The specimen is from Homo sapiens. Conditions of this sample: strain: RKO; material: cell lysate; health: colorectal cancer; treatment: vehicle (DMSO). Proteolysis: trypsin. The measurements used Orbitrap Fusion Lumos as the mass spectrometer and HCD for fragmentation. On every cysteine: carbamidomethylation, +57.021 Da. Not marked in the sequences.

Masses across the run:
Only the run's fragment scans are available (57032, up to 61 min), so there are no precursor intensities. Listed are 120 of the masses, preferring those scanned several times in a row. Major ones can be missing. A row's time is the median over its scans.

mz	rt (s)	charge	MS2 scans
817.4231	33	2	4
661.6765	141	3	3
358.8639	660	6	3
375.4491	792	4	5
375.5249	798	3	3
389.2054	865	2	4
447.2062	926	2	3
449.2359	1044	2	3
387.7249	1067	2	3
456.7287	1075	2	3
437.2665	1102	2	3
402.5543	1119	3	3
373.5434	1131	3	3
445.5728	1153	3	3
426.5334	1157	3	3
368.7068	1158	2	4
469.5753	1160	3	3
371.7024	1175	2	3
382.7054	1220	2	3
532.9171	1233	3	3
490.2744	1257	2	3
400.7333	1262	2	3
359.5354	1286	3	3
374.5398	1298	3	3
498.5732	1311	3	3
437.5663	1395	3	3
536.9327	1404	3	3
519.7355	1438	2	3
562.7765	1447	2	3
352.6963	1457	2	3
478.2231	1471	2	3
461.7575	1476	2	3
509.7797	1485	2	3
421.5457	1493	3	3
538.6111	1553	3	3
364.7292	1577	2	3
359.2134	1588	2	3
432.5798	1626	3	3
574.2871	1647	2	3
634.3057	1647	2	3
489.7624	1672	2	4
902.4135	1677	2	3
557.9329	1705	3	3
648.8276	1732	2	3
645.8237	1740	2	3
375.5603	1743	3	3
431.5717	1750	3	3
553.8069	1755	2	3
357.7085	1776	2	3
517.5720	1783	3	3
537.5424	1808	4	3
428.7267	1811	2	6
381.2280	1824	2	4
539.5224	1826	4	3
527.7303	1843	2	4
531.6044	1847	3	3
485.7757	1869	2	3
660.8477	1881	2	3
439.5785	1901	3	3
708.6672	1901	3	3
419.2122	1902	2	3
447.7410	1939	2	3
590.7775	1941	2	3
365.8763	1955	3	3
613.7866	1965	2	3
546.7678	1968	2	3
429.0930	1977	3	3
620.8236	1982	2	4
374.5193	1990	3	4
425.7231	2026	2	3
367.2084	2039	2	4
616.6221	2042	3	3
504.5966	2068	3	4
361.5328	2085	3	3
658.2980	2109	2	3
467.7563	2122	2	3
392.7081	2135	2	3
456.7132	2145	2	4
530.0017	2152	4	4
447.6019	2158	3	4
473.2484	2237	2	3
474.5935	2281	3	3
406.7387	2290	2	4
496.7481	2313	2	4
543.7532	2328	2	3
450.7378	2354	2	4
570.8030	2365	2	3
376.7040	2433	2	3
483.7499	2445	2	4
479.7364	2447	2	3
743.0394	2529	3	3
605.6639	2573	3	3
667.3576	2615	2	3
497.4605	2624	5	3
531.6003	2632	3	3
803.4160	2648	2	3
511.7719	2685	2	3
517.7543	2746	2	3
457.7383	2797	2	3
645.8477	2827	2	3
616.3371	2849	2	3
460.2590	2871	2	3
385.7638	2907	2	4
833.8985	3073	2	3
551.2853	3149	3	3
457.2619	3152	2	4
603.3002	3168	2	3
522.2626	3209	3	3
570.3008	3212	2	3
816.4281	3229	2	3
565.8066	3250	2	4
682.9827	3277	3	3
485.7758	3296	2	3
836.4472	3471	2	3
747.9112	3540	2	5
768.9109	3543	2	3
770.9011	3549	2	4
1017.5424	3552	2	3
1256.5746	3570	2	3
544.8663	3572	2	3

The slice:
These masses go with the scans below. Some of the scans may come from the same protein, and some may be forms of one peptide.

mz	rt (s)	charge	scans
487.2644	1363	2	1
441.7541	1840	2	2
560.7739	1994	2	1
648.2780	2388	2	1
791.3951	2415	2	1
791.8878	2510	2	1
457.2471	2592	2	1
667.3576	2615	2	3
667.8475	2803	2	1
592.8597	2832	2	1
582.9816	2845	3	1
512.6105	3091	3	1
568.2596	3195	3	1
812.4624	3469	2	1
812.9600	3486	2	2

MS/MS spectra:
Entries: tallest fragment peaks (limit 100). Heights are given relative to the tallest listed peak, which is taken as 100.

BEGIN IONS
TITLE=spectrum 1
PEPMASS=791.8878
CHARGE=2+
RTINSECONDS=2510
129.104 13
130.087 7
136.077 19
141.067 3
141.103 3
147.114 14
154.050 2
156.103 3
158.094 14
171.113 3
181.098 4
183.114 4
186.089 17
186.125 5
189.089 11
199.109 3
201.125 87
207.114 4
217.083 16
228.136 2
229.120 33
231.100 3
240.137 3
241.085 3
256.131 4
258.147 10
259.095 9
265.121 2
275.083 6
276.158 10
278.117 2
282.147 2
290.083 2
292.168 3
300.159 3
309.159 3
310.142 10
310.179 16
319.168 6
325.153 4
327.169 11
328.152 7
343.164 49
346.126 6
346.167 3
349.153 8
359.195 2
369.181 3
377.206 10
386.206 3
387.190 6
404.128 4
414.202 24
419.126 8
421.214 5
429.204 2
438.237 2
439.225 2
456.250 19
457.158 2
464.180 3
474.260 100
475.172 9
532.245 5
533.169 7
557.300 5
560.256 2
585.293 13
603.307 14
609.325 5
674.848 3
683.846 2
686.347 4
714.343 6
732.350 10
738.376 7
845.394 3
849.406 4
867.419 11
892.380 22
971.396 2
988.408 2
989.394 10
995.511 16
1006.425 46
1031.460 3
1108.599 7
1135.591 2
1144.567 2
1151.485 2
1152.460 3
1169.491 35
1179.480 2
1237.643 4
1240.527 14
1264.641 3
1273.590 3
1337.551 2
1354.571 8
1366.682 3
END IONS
Peaks accounted for:
mz,ion
147.114,y1 +K
310.179,y2 +Y
439.225,y3 +E
609.325,y5 +GI
738.376,y6 +E
867.419,y7 +E
995.511,y8 +K
1108.599,y9 +L
1237.643,y10 +Q[Deamidated]
1366.682,y11 +E
683.846,y11++
217.083,b2 +SE
346.126,b3 +E
475.172,b4 +Q[Deamidated]
845.394,b7 +LKE
1031.460,b9 +EG
1273.590,b11 +IE
129.104,y1-H2O
130.087,y1-NH3
292.168,y2-H2O
421.214,y3-H2O
849.406,y7-H2O
674.848,y11-H2O++
457.158,b4-H2O
189.089,a2
136.077,Y immonium
Candidate: SEEQ[Deamidated]LKEEGIEYK
Estimated confidence: 99%
Source protein: Dihydrolipoyl dehydrogenase, mitochondrial (DLD, P09622)

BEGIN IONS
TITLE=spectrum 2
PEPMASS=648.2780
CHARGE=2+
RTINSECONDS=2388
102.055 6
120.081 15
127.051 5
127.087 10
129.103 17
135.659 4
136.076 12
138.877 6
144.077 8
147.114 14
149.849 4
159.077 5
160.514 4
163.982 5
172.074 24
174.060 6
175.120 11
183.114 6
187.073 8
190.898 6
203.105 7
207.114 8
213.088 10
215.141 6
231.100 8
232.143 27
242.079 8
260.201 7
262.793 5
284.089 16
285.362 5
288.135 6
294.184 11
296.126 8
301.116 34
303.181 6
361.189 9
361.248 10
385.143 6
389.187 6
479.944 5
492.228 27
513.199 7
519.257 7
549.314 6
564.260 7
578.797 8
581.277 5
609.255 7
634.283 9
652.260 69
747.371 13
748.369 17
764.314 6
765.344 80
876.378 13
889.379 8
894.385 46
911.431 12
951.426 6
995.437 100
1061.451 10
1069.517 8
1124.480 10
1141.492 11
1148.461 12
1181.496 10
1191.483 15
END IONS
Peaks accounted for:
mz,ion
175.120,y1 +R
232.143,y2 +G
361.189,y3 +E
492.228,y4 +M
652.260,y5 +C
765.344,y6 +L
894.385,y7 +E
995.437,y8 +T
1124.480,y9 +E
1181.496,y10 +G
172.074,b2 +NG
301.116,b3 +E
876.378,y7-H2O
284.089,b3-NH3
385.143,b4-NH3
513.199,b5-H2O
144.077,a2
159.077,GE-CO internal
187.073,GE internal
203.105,ET-CO internal
213.088,ET-H2O internal
231.100,ET internal
102.055,E immonium
Candidate: NGETELCMEGR
Estimated confidence: 99%
Source protein: Activator of 90 kDa heat shock protein ATPase homolog 1 (AHSA1, O95433)

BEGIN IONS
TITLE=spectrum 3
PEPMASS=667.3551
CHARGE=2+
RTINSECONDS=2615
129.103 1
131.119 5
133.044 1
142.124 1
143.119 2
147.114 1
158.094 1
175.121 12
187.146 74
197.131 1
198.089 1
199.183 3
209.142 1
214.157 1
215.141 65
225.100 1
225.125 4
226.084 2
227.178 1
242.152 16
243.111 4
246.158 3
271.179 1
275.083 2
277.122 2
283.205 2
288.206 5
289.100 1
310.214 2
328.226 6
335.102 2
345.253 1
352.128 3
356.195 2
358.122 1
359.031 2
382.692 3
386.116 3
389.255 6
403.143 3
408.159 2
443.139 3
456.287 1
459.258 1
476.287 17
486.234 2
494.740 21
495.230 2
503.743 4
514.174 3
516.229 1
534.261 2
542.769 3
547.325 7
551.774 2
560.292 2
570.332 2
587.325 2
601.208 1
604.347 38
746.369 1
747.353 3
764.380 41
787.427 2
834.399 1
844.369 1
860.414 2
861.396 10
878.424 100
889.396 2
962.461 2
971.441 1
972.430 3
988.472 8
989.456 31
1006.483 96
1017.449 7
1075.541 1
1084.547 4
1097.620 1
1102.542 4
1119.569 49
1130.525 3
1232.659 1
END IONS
Peaks accounted for:
mz,ion
175.121,y1 +R
288.206,y2 +I
389.255,y3 +T
476.287,y4 +S
547.325,y5 +A
604.347,y6 +G
764.380,y7 +C
382.692,y7++
878.424,y8 +N
1006.483,y9 +Q
503.743,y9++
1119.569,y10 +I
560.292,y10++
1232.659,y11 +L
215.141,b2 +TL
328.226,b3 +I
456.287,b4 +Q
570.332,b5 +N
158.094,y1-NH3
271.179,y2-NH3
459.258,y4-NH3
587.325,y6-NH3
746.369,y7-H2O
747.353,y7-NH3
860.414,y8-H2O
861.396,y8-NH3
988.472,y9-H2O
989.456,y9-NH3
494.740,y9-H2O++
495.230,y9-NH3++
1102.542,y10-NH3
551.774,y10-NH3++
197.131,b2-H2O
310.214,b3-H2O
187.146,a2
199.183,LI-CO internal
214.157,IQ-CO internal
227.178,LI internal
242.152,IQ internal
243.111,QN internal
275.083,NC internal
289.100,CGA internal
356.195,IQN internal
403.143,QNC internal
516.229,IQNC internal
133.044,C(cam) immonium
Candidate: TLIQNCGASTIR
Estimated confidence: 99%
Source protein: T-complex protein 1 subunit gamma (CCT3, P49368)

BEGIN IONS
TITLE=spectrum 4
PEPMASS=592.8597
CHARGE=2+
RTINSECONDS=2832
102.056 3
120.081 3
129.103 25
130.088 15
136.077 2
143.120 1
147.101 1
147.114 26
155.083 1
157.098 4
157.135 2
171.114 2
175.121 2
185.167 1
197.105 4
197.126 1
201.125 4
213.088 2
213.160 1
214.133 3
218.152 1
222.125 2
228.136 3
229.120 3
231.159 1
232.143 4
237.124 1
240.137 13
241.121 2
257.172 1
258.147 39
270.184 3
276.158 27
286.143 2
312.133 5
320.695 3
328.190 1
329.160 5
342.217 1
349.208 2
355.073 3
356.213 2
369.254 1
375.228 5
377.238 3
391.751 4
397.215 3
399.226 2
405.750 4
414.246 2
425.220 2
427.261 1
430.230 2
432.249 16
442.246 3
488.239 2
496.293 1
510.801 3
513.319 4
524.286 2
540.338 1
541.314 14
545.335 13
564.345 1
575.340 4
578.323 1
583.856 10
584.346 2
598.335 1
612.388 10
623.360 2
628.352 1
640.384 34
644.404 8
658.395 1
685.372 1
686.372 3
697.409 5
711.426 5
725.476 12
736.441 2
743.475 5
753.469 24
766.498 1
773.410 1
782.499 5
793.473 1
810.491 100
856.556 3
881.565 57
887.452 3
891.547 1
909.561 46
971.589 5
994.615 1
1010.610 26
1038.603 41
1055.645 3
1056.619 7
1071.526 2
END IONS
Peaks accounted for:
mz,ion
147.114,y1 +K
276.158,y2 +E
375.228,y3 +V
432.249,y4 +G
545.335,y5 +L
644.404,y6 +V
743.475,y7 +V
856.556,y8 +I
971.589,y9 +D
564.345,y10++ +R
214.133,b2 +GR
329.160,b3 +D
442.246,b4 +I
541.314,b5 +V
640.384,b6 +V
320.695,b6++
753.469,b7 +L
377.238,b7++
810.491,b8 +G
405.750,b8++
909.561,b9 +V
1038.603,b10 +E
129.103,y1-H2O
130.088,y1-NH3
258.147,y2-H2O
197.105,b2-NH3
312.133,b3-NH3
425.220,b4-NH3
524.286,b5-NH3
623.360,b6-NH3
736.441,b7-NH3
891.547,b9-H2O
510.801,b10-H2O++
513.319,a5
612.388,a6
725.476,a7
782.499,a8
881.565,a9
1010.610,a10
583.856,precursor-H2O++
584.346,precursor-NH3++
143.120,LG-CO internal
157.098,GV internal
171.114,LG internal
185.167,IV-CO internal
201.125,DI-CO internal
213.160,IV internal
229.120,DI internal
270.184,VLG internal
286.143,GVE internal
328.190,DIV internal
369.254,VVLG internal
399.226,LGVE internal
427.261,DIVV internal
102.056,E immonium
Candidate: GRDIVVLGVEK
Estimated confidence: 99%
Source protein: Proteasome subunit alpha type-7 (PSMA7, O14818)

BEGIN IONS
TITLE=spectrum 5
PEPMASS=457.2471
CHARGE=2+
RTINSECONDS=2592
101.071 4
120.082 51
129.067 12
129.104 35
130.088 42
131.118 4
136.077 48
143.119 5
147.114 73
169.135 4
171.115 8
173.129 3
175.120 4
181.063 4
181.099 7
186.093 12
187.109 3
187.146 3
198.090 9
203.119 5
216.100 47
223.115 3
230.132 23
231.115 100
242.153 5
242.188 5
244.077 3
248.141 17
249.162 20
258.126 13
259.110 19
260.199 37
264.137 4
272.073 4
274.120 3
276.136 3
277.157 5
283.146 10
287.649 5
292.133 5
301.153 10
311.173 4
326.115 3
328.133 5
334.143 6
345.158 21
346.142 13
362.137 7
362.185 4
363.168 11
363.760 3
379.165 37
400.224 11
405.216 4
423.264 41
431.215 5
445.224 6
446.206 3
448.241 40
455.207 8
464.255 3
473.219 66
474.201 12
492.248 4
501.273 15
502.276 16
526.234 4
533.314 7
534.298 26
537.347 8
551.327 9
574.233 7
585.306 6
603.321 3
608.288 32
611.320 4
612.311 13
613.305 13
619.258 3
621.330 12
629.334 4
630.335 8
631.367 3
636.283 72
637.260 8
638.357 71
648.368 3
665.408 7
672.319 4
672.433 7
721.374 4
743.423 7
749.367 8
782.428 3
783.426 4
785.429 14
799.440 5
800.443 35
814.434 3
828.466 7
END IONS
Peaks accounted for:
mz,ion
147.114,y1 +K
260.199,y2 +I
423.264,y3 +Y
551.327,y4 +Q
638.357,y5 +S
785.429,y6 +F
276.136,b2 +QF
363.168,b3 +S
129.104,y1-H2O
130.088,y1-NH3
242.188,y2-H2O
533.314,y4-H2O
534.298,y4-NH3
621.330,y5-NH3
311.173,y5-NH3++
258.126,b2-H2O
259.110,b2-NH3
345.158,b3-H2O
346.142,b3-NH3
473.219,b4-H2O
474.201,b4-NH3
636.283,b5-H2O
749.367,b6-H2O
101.071,a1
248.141,a2
448.241,precursor-H2O++
198.090,SQ-H2O internal
216.100,SQ internal
249.162,YI-CO internal
264.137,QY-CO internal
277.157,YI internal
292.133,QY internal
379.165,SQY internal
405.216,QYI internal
492.248,SQYI internal
526.234,FSQY internal
120.082,F immonium
136.077,Y immonium
Candidate: QFSQYIK
Estimated confidence: 99%
Source protein: Large ribosomal subunit protein uL18 (RPL5, P46777)

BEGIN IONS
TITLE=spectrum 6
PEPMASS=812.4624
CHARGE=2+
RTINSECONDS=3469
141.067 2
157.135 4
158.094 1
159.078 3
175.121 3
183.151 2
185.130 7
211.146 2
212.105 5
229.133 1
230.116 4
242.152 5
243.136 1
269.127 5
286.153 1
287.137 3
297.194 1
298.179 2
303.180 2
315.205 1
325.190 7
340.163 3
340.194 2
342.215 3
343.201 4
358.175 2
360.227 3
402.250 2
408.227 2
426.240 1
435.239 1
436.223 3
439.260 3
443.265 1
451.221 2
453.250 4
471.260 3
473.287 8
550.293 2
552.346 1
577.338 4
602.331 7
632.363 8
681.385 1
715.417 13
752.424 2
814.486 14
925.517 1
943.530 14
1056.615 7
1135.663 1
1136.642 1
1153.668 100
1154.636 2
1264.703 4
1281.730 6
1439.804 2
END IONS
Peaks accounted for:
mz,ion
175.121,y1 +R
303.180,y2 +Q
402.250,y3 +V
473.287,y4 +A
602.331,y5 +E
715.417,y6 +L
814.486,y7 +V
943.530,y8 +E
1056.615,y9 +L
1153.668,y10 +P
577.338,y10++
1281.730,y11 +Q
1439.804,y13 +GT
185.130,b2 +LA
242.152,b3 +G
343.201,b4 +T
471.260,b5 +Q
158.094,y1-NH3
286.153,y2-NH3
925.517,y8-H2O
1135.663,y10-H2O
1136.642,y10-NH3
1264.703,y11-NH3
632.363,y11-H2O++
325.190,b4-H2O
453.250,b5-H2O
157.135,a2
315.205,a4
443.265,a5
141.067,GT-H2O internal
159.078,GT internal
183.151,PL-CO internal
211.146,PL internal
212.105,TQ-H2O internal
230.116,TQ internal
243.136,LE internal
269.127,GTQ-H2O internal
287.137,GTQ internal
358.175,AGTQ internal
439.260,PLEV internal
552.346,PLEVL internal
681.385,PLEVLE internal
Candidate: LAGTQPLEVLEAVQR
Estimated confidence: 99%
Source protein: Ubiquitin-like modifier-activating enzyme 1 (UBA1, P22314)

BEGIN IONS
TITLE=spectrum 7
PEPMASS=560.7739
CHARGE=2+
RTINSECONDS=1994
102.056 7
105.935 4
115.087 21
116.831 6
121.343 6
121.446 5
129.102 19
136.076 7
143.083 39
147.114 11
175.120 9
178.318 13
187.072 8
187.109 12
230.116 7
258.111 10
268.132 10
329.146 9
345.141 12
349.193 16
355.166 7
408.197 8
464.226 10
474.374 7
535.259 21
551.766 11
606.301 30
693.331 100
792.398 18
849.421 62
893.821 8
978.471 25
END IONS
Peaks accounted for:
mz,ion
147.114,y1 +K
349.193,y3 +MA
464.226,y4 +D
535.259,y5 +A
606.301,y6 +A
693.331,y7 +S
792.398,y8 +V
849.421,y9 +G
978.471,y10 +E
143.083,b2 +AA
329.146,b4 +EG
129.102,y1-H2O
115.087,a2
551.766,precursor-H2O++
187.072,EG internal
187.109,VS internal
230.116,SAA internal
258.111,AEG internal
345.141,SAAD internal
102.056,E immonium
Candidate: AAEGVSAADMAK
Estimated confidence: 99%
Source protein: RNA-binding protein 28 (RBM28, Q9NW13)

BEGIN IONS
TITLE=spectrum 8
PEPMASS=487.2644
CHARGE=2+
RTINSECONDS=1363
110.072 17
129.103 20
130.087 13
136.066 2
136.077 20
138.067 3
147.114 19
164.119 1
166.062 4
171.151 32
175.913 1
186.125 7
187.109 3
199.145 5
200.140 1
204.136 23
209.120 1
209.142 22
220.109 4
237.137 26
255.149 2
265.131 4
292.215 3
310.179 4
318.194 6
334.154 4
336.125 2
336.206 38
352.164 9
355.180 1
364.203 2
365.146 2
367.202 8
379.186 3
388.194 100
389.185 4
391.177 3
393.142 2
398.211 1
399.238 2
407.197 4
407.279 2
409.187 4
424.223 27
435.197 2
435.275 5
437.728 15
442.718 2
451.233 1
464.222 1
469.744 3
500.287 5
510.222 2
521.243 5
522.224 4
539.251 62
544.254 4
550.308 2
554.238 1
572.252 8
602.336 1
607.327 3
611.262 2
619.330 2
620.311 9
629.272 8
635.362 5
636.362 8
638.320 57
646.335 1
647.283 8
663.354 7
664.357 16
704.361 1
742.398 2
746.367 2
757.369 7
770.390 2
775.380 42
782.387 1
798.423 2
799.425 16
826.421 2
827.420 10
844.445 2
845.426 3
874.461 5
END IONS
Peaks accounted for:
mz,ion
147.114,y1 +K
204.136,y2 +G
367.202,y3 +Y
424.223,y4 +G
539.251,y5 +N[Deamidated]
638.320,y6 +V
775.380,y7 +H
388.194,y7++
437.728,y8++ +V
199.145,b2 +VV
336.206,b3 +H
435.275,b4 +V
550.308,b5 +N[Deamidated]
607.327,b6 +G
770.390,b7 +Y
129.103,y1-H2O
130.087,y1-NH3
186.125,y2-H2O
187.109,y2-NH3
407.197,y4-NH3
522.224,y5-NH3
318.194,b3-H2O
171.151,a2
407.279,a4
742.398,a7
209.142,VH-CO internal
237.137,VH internal
352.164,HVN[Deamidated] internal
393.142,N[Deamidated]GYG internal
409.187,HVN[Deamidated]G internal
451.233,VHVN[Deamidated] internal
110.072,H immonium
136.077,Y immonium
Candidate: VVHVN[Deamidated]GYGK
Estimated confidence: 99%
Source protein: Dihydrolipoyl dehydrogenase, mitochondrial (DLD, P09622)

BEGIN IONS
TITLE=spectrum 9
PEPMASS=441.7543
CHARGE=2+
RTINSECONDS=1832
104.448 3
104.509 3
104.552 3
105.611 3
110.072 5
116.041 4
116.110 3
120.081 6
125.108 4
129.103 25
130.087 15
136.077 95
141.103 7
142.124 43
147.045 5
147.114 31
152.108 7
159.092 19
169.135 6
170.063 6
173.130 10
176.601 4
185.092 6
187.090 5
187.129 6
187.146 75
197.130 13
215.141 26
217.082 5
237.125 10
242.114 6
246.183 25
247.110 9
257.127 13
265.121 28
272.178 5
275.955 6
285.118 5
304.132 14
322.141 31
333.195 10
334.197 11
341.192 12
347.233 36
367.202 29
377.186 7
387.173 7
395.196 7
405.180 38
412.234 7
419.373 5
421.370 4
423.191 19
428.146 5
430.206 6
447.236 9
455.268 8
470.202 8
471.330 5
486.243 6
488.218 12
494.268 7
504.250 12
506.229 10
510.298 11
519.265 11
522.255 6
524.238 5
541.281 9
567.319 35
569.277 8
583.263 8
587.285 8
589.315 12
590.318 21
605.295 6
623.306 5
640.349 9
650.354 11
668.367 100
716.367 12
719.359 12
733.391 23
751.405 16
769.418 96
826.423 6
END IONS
Peaks accounted for:
mz,ion
147.114,y1 +K
246.183,y2 +V
347.233,y3 +T
510.298,y4 +Y
567.319,y5 +G
668.367,y6 +T
769.418,y7 +T
215.141,b2 +IT
129.103,y1-H2O
130.087,y1-NH3
650.354,y6-H2O
751.405,y7-H2O
197.130,b2-H2O
187.146,a2
237.125,YT-CO internal
247.110,YT-H2O internal
265.121,YT internal
304.132,TGY-H2O internal
322.141,TGY internal
423.191,TTGY internal
136.077,Y immonium
Candidate: ITTGYTVK
Estimated confidence: 99%
Source protein: Calcyclin-binding protein (CACYBP, Q9HB71)

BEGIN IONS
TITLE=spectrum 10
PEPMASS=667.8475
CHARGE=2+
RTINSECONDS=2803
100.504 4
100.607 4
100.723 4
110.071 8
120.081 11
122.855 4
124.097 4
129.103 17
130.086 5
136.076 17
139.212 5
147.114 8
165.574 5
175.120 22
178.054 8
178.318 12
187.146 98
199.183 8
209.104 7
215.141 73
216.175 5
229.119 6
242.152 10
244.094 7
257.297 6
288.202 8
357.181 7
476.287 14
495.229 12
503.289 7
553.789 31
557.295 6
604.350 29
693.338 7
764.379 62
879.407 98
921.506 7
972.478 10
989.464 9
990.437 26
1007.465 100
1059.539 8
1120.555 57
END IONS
Relative to scan 3, the neutral mass is about 0.98 Da heavier. The peaks in common include scan 3's b2, y1, y2, y4, y6 and y7. Shifted by that mass: that scan's y8 to 879.407, y9 to 1007.465, y10 to 1120.555.
Peaks accounted for:
mz,ion
175.120,y1 +R
288.202,y2 +I
476.287,y4 +ST
604.350,y6 +GA
764.379,y7 +C
879.407,y8 +N[Deamidated]
1007.465,y9 +Q
1120.555,y10 +I
215.141,b2 +TL
989.464,y9-H2O
990.437,y9-NH3
495.229,y9-H2O++
187.146,a2
242.152,IQ internal
244.094,QN[Deamidated] internal
357.181,IQN[Deamidated] internal
Candidate: TLIQN[Deamidated]CGASTIR
Estimated confidence: 99%
Source protein: T-complex protein 1 subunit gamma (CCT3, P49368)

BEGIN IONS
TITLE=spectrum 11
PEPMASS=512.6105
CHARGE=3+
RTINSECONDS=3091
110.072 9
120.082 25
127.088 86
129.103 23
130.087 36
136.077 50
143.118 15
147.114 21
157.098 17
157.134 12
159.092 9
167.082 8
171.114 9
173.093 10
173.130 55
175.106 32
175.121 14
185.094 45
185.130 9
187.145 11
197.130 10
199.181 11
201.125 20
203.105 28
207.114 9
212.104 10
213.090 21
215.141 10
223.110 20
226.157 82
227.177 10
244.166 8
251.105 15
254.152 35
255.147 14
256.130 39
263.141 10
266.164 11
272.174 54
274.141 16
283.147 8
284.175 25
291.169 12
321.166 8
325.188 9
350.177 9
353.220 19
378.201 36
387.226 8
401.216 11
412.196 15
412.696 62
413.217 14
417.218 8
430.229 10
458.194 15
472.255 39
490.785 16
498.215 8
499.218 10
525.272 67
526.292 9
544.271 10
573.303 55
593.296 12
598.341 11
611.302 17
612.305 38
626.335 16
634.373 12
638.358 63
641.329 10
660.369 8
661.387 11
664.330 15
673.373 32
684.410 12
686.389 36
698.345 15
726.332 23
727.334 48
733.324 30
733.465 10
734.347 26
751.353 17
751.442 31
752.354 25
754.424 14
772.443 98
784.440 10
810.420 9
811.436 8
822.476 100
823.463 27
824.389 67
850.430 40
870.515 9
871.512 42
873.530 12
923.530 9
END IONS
Peaks accounted for:
mz,ion
175.121,y1 +R
272.174,y2 +P
401.216,y3 +Q[Deamidated]
472.255,y4 +A
573.303,y5 +T
686.389,y6 +L
430.229,b3 +RCL
593.296,b4 +Y
664.330,b5 +A
751.353,b6 +S
850.430,b7 +V
255.147,y2-NH3
136.077,Y immonium
Candidate: RCLYASVLTAQ[Deamidated]PR
Estimated confidence: 99%
Source protein: Elongation factor 2 (EEF2, P13639)

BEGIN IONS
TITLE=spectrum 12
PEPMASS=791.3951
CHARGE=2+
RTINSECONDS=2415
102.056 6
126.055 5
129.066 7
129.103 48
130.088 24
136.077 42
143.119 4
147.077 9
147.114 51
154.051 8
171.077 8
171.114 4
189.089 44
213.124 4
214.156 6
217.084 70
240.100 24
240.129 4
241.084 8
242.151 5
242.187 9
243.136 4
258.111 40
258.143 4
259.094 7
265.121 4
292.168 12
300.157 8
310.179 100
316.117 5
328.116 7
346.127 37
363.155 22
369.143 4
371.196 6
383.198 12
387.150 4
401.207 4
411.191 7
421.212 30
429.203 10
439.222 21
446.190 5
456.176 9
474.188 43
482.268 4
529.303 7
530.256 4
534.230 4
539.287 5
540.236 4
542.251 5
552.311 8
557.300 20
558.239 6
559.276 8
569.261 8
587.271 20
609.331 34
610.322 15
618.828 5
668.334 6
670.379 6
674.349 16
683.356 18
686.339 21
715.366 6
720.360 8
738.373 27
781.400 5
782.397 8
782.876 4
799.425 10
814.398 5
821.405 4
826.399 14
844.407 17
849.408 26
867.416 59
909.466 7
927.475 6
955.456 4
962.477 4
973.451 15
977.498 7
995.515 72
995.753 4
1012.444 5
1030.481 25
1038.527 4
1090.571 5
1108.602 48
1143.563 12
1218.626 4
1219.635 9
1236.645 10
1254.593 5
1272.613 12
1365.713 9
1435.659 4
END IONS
Compared with scan 1, this peptide measures about 0.99 Da lighter. Recurring here: that scan's y1, y2, y3, y5, y6, y7, y8 and y9. Shifted by that mass: scan 1's b4 to 474.188, b7 to 844.407, b9 to 1030.481, b11 to 1272.613, y10 to 1236.645.
Peaks accounted for:
mz,ion
147.114,y1 +K
310.179,y2 +Y
439.222,y3 +E
552.311,y4 +I
609.331,y5 +G
738.373,y6 +E
867.416,y7 +E
995.515,y8 +K
1108.602,y9 +L
1236.645,y10 +Q
618.828,y10++
1365.713,y11 +E
683.356,y11++
217.084,b2 +SE
346.127,b3 +E
474.188,b4 +Q
587.271,b5 +L
715.366,b6 +K
844.407,b7 +E
973.451,b8 +E
1030.481,b9 +G
1143.563,b10 +I
1272.613,b11 +E
1435.659,b12 +Y
129.103,y1-H2O
130.088,y1-NH3
292.168,y2-H2O
421.212,y3-H2O
720.360,y6-H2O
849.408,y7-H2O
977.498,y8-H2O
1219.635,y10-NH3
610.322,y10-NH3++
674.349,y11-H2O++
328.116,b3-H2O
456.176,b4-H2O
569.261,b5-H2O
826.399,b7-H2O
955.456,b8-H2O
1254.593,b11-H2O
189.089,a2
446.190,a4
559.276,a5
782.397,precursor-H2O++
782.876,precursor-NH3++
143.119,GI-CO internal
171.114,GI internal
214.156,QL-CO internal
240.100,EQ-H2O internal
241.084,EE-H2O internal
242.151,QL internal
242.187,LK internal
243.136,IE internal
258.111,EQ internal
259.094,EE internal
300.157,EGI internal
316.117,EEG internal
371.196,EQL internal
429.203,EEGI internal
102.056,E immonium
136.077,Y immonium
Candidate: SEEQLKEEGIEYK
Estimated confidence: 99%
Source protein: Dihydrolipoyl dehydrogenase, mitochondrial (DLD, P09622)

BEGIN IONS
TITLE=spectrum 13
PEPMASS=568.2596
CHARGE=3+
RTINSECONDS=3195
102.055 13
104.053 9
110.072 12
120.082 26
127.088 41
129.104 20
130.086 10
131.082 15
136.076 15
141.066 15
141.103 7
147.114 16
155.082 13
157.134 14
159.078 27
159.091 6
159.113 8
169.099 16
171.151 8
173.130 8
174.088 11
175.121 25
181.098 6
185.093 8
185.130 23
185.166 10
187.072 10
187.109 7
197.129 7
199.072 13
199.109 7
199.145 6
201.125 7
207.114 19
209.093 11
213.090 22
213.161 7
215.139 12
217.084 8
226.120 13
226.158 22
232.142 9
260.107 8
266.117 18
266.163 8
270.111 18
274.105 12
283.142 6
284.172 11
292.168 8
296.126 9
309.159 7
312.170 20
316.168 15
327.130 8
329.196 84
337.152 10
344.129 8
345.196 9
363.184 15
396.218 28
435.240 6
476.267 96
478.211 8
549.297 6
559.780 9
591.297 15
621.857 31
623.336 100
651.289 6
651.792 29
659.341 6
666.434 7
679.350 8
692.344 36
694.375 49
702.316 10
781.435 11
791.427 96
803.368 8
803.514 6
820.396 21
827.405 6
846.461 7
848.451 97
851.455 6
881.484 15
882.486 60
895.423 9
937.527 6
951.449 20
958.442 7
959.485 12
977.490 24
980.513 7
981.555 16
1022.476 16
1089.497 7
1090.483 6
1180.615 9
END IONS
Peaks accounted for:
mz,ion
147.114,y1 +K
827.405,y6
958.442,y7 +M
1089.497,y8 +M
651.289,y10++ +PD
129.104,y1-H2O
130.086,y1-NH3
283.142,b3-H2O
174.088,a2
102.055,E immonium
104.053,M immonium
136.076,Y immonium
Candidate: NSVTPDMMEEMYKK
Estimated confidence: 70%
Other contenders: another sequence or form, probability 30%
Source protein: Large ribosomal subunit protein uL18 (RPL5, P46777), if the peptide is right

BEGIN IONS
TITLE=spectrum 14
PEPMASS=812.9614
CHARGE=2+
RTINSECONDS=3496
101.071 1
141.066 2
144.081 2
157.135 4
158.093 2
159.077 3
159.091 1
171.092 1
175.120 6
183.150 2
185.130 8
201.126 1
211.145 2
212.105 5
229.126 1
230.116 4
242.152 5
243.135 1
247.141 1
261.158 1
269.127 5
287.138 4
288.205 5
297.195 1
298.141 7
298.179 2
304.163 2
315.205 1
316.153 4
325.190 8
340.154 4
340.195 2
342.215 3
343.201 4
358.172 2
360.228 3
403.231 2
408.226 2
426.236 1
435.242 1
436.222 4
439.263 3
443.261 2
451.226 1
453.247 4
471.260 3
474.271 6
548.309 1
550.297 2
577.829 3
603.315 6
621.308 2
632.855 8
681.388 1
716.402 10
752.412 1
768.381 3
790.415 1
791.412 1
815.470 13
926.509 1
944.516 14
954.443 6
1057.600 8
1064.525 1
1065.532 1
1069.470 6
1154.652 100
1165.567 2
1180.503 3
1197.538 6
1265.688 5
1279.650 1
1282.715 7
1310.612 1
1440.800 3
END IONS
Compared with scan 6, this peptide measures about 1.00 Da heavier. Recurring here: scan 6's b2, b3, b4, b5 and y1. Moved by the same mass: scan 6's y5 to 603.315, y6 to 716.402, y7 to 815.470, y8 to 944.516, y9 to 1057.600.
Peaks accounted for:
mz,ion
175.120,y1 +R
304.163,y2 +Q[Deamidated]
403.231,y3 +V
474.271,y4 +A
603.315,y5 +E
716.402,y6 +L
815.470,y7 +V
944.516,y8 +E
1057.600,y9 +L
1154.652,y10 +P
577.829,y10++
1282.715,y11 +Q
185.130,b2 +LA
242.152,b3 +G
343.201,b4 +T
471.260,b5 +Q
158.093,y1-NH3
287.138,y2-NH3
926.509,y8-H2O
1265.688,y11-NH3
632.855,y11-H2O++
325.190,b4-H2O
453.247,b5-H2O
157.135,a2
315.205,a4
141.066,GT-H2O internal
159.077,GT internal
183.150,PL-CO internal
211.145,PL internal
212.105,TQ-H2O internal
230.116,TQ internal
243.135,LE internal
439.263,PLEV internal
681.388,PLEVLE internal
101.071,Q immonium
Candidate: LAGTQPLEVLEAVQ[Deamidated]R
Estimated confidence: 99%
Source protein: Ubiquitin-like modifier-activating enzyme 1 (UBA1, P22314)

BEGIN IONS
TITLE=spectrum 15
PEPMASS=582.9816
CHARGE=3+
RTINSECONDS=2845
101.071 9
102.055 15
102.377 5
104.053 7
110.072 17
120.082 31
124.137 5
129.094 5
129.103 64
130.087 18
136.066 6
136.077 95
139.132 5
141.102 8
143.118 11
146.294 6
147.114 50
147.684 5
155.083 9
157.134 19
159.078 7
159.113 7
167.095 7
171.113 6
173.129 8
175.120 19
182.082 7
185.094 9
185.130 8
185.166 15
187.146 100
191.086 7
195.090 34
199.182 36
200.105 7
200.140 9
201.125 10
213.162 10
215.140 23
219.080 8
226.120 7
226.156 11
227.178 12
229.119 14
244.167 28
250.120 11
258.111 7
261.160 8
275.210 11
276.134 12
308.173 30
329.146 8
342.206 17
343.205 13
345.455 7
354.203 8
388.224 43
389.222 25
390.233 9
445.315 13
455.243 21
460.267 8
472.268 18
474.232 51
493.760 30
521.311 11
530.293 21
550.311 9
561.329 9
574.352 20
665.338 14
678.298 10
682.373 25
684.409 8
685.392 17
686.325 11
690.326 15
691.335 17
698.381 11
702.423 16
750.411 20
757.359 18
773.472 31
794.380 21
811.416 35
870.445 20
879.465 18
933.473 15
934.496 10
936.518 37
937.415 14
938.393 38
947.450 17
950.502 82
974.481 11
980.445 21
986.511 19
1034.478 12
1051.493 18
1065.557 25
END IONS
Peaks accounted for:
mz,ion
147.114,y1 +K
275.210,y2 +K
445.315,y4 +AV
574.352,y5 +E
702.423,y6 +Q
773.472,y7 +A
936.518,y8 +Y
1065.557,y9 +E
195.090,b2 +GH
308.173,b3 +L
455.243,b4 +F
682.373,b6 +QV
811.416,b7 +E
974.481,b8 +Y
129.103,y1-H2O
130.087,y1-NH3
684.409,y6-H2O
685.392,y6-NH3
343.205,y6-NH3++
665.338,b6-NH3
794.380,b7-NH3
167.095,a2
329.146,AQE internal
389.222,LFQ internal
101.071,Q immonium
102.055,E immonium
110.072,H immonium
120.082,F immonium
136.077,Y immonium
Candidate: GHLFQVEYAQEAVKK
Estimated confidence: 99%
Source protein: Proteasome subunit alpha type-7 (PSMA7, O14818) (or a close relative)

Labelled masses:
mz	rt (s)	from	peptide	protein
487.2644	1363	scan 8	VVHVN[Deamidated]GYGK	DLD
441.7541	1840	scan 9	ITTGYTVK	CACYBP
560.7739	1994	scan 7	AAEGVSAADMAK	RBM28
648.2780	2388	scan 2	NGETELCMEGR	AHSA1
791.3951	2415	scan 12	SEEQLKEEGIEYK	DLD
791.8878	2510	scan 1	SEEQ[Deamidated]LKEEGIEYK	DLD
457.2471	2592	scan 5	QFSQYIK	RPL5
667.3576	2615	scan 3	TLIQNCGASTIR	CCT3
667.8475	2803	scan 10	TLIQN[Deamidated]CGASTIR	CCT3
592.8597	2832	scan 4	GRDIVVLGVEK	PSMA7
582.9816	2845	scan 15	GHLFQVEYAQEAVKK	PSMA7 (or a close relative)
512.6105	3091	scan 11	RCLYASVLTAQ[Deamidated]PR	EEF2
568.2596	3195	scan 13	NSVTPDMMEEMYKK (uncertain)	RPL5, if the peptide is right
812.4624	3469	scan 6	LAGTQPLEVLEAVQR	UBA1
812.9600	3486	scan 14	LAGTQPLEVLEAVQ[Deamidated]R	UBA1

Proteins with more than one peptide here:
- Scans 1, 8 and 12: 2 peptides of Dihydrolipoyl dehydrogenase, mitochondrial (DLD, P09622). These scans cover residues 147-155 and 405-417 of its 509 residues.
- Scans 4 and 15: 2 peptides of Proteasome subunit alpha type-7 (PSMA7, O14818). These scans cover residues 14-28 and 37-47 of its 248 residues. 1 of the peptides could also come from a close relative.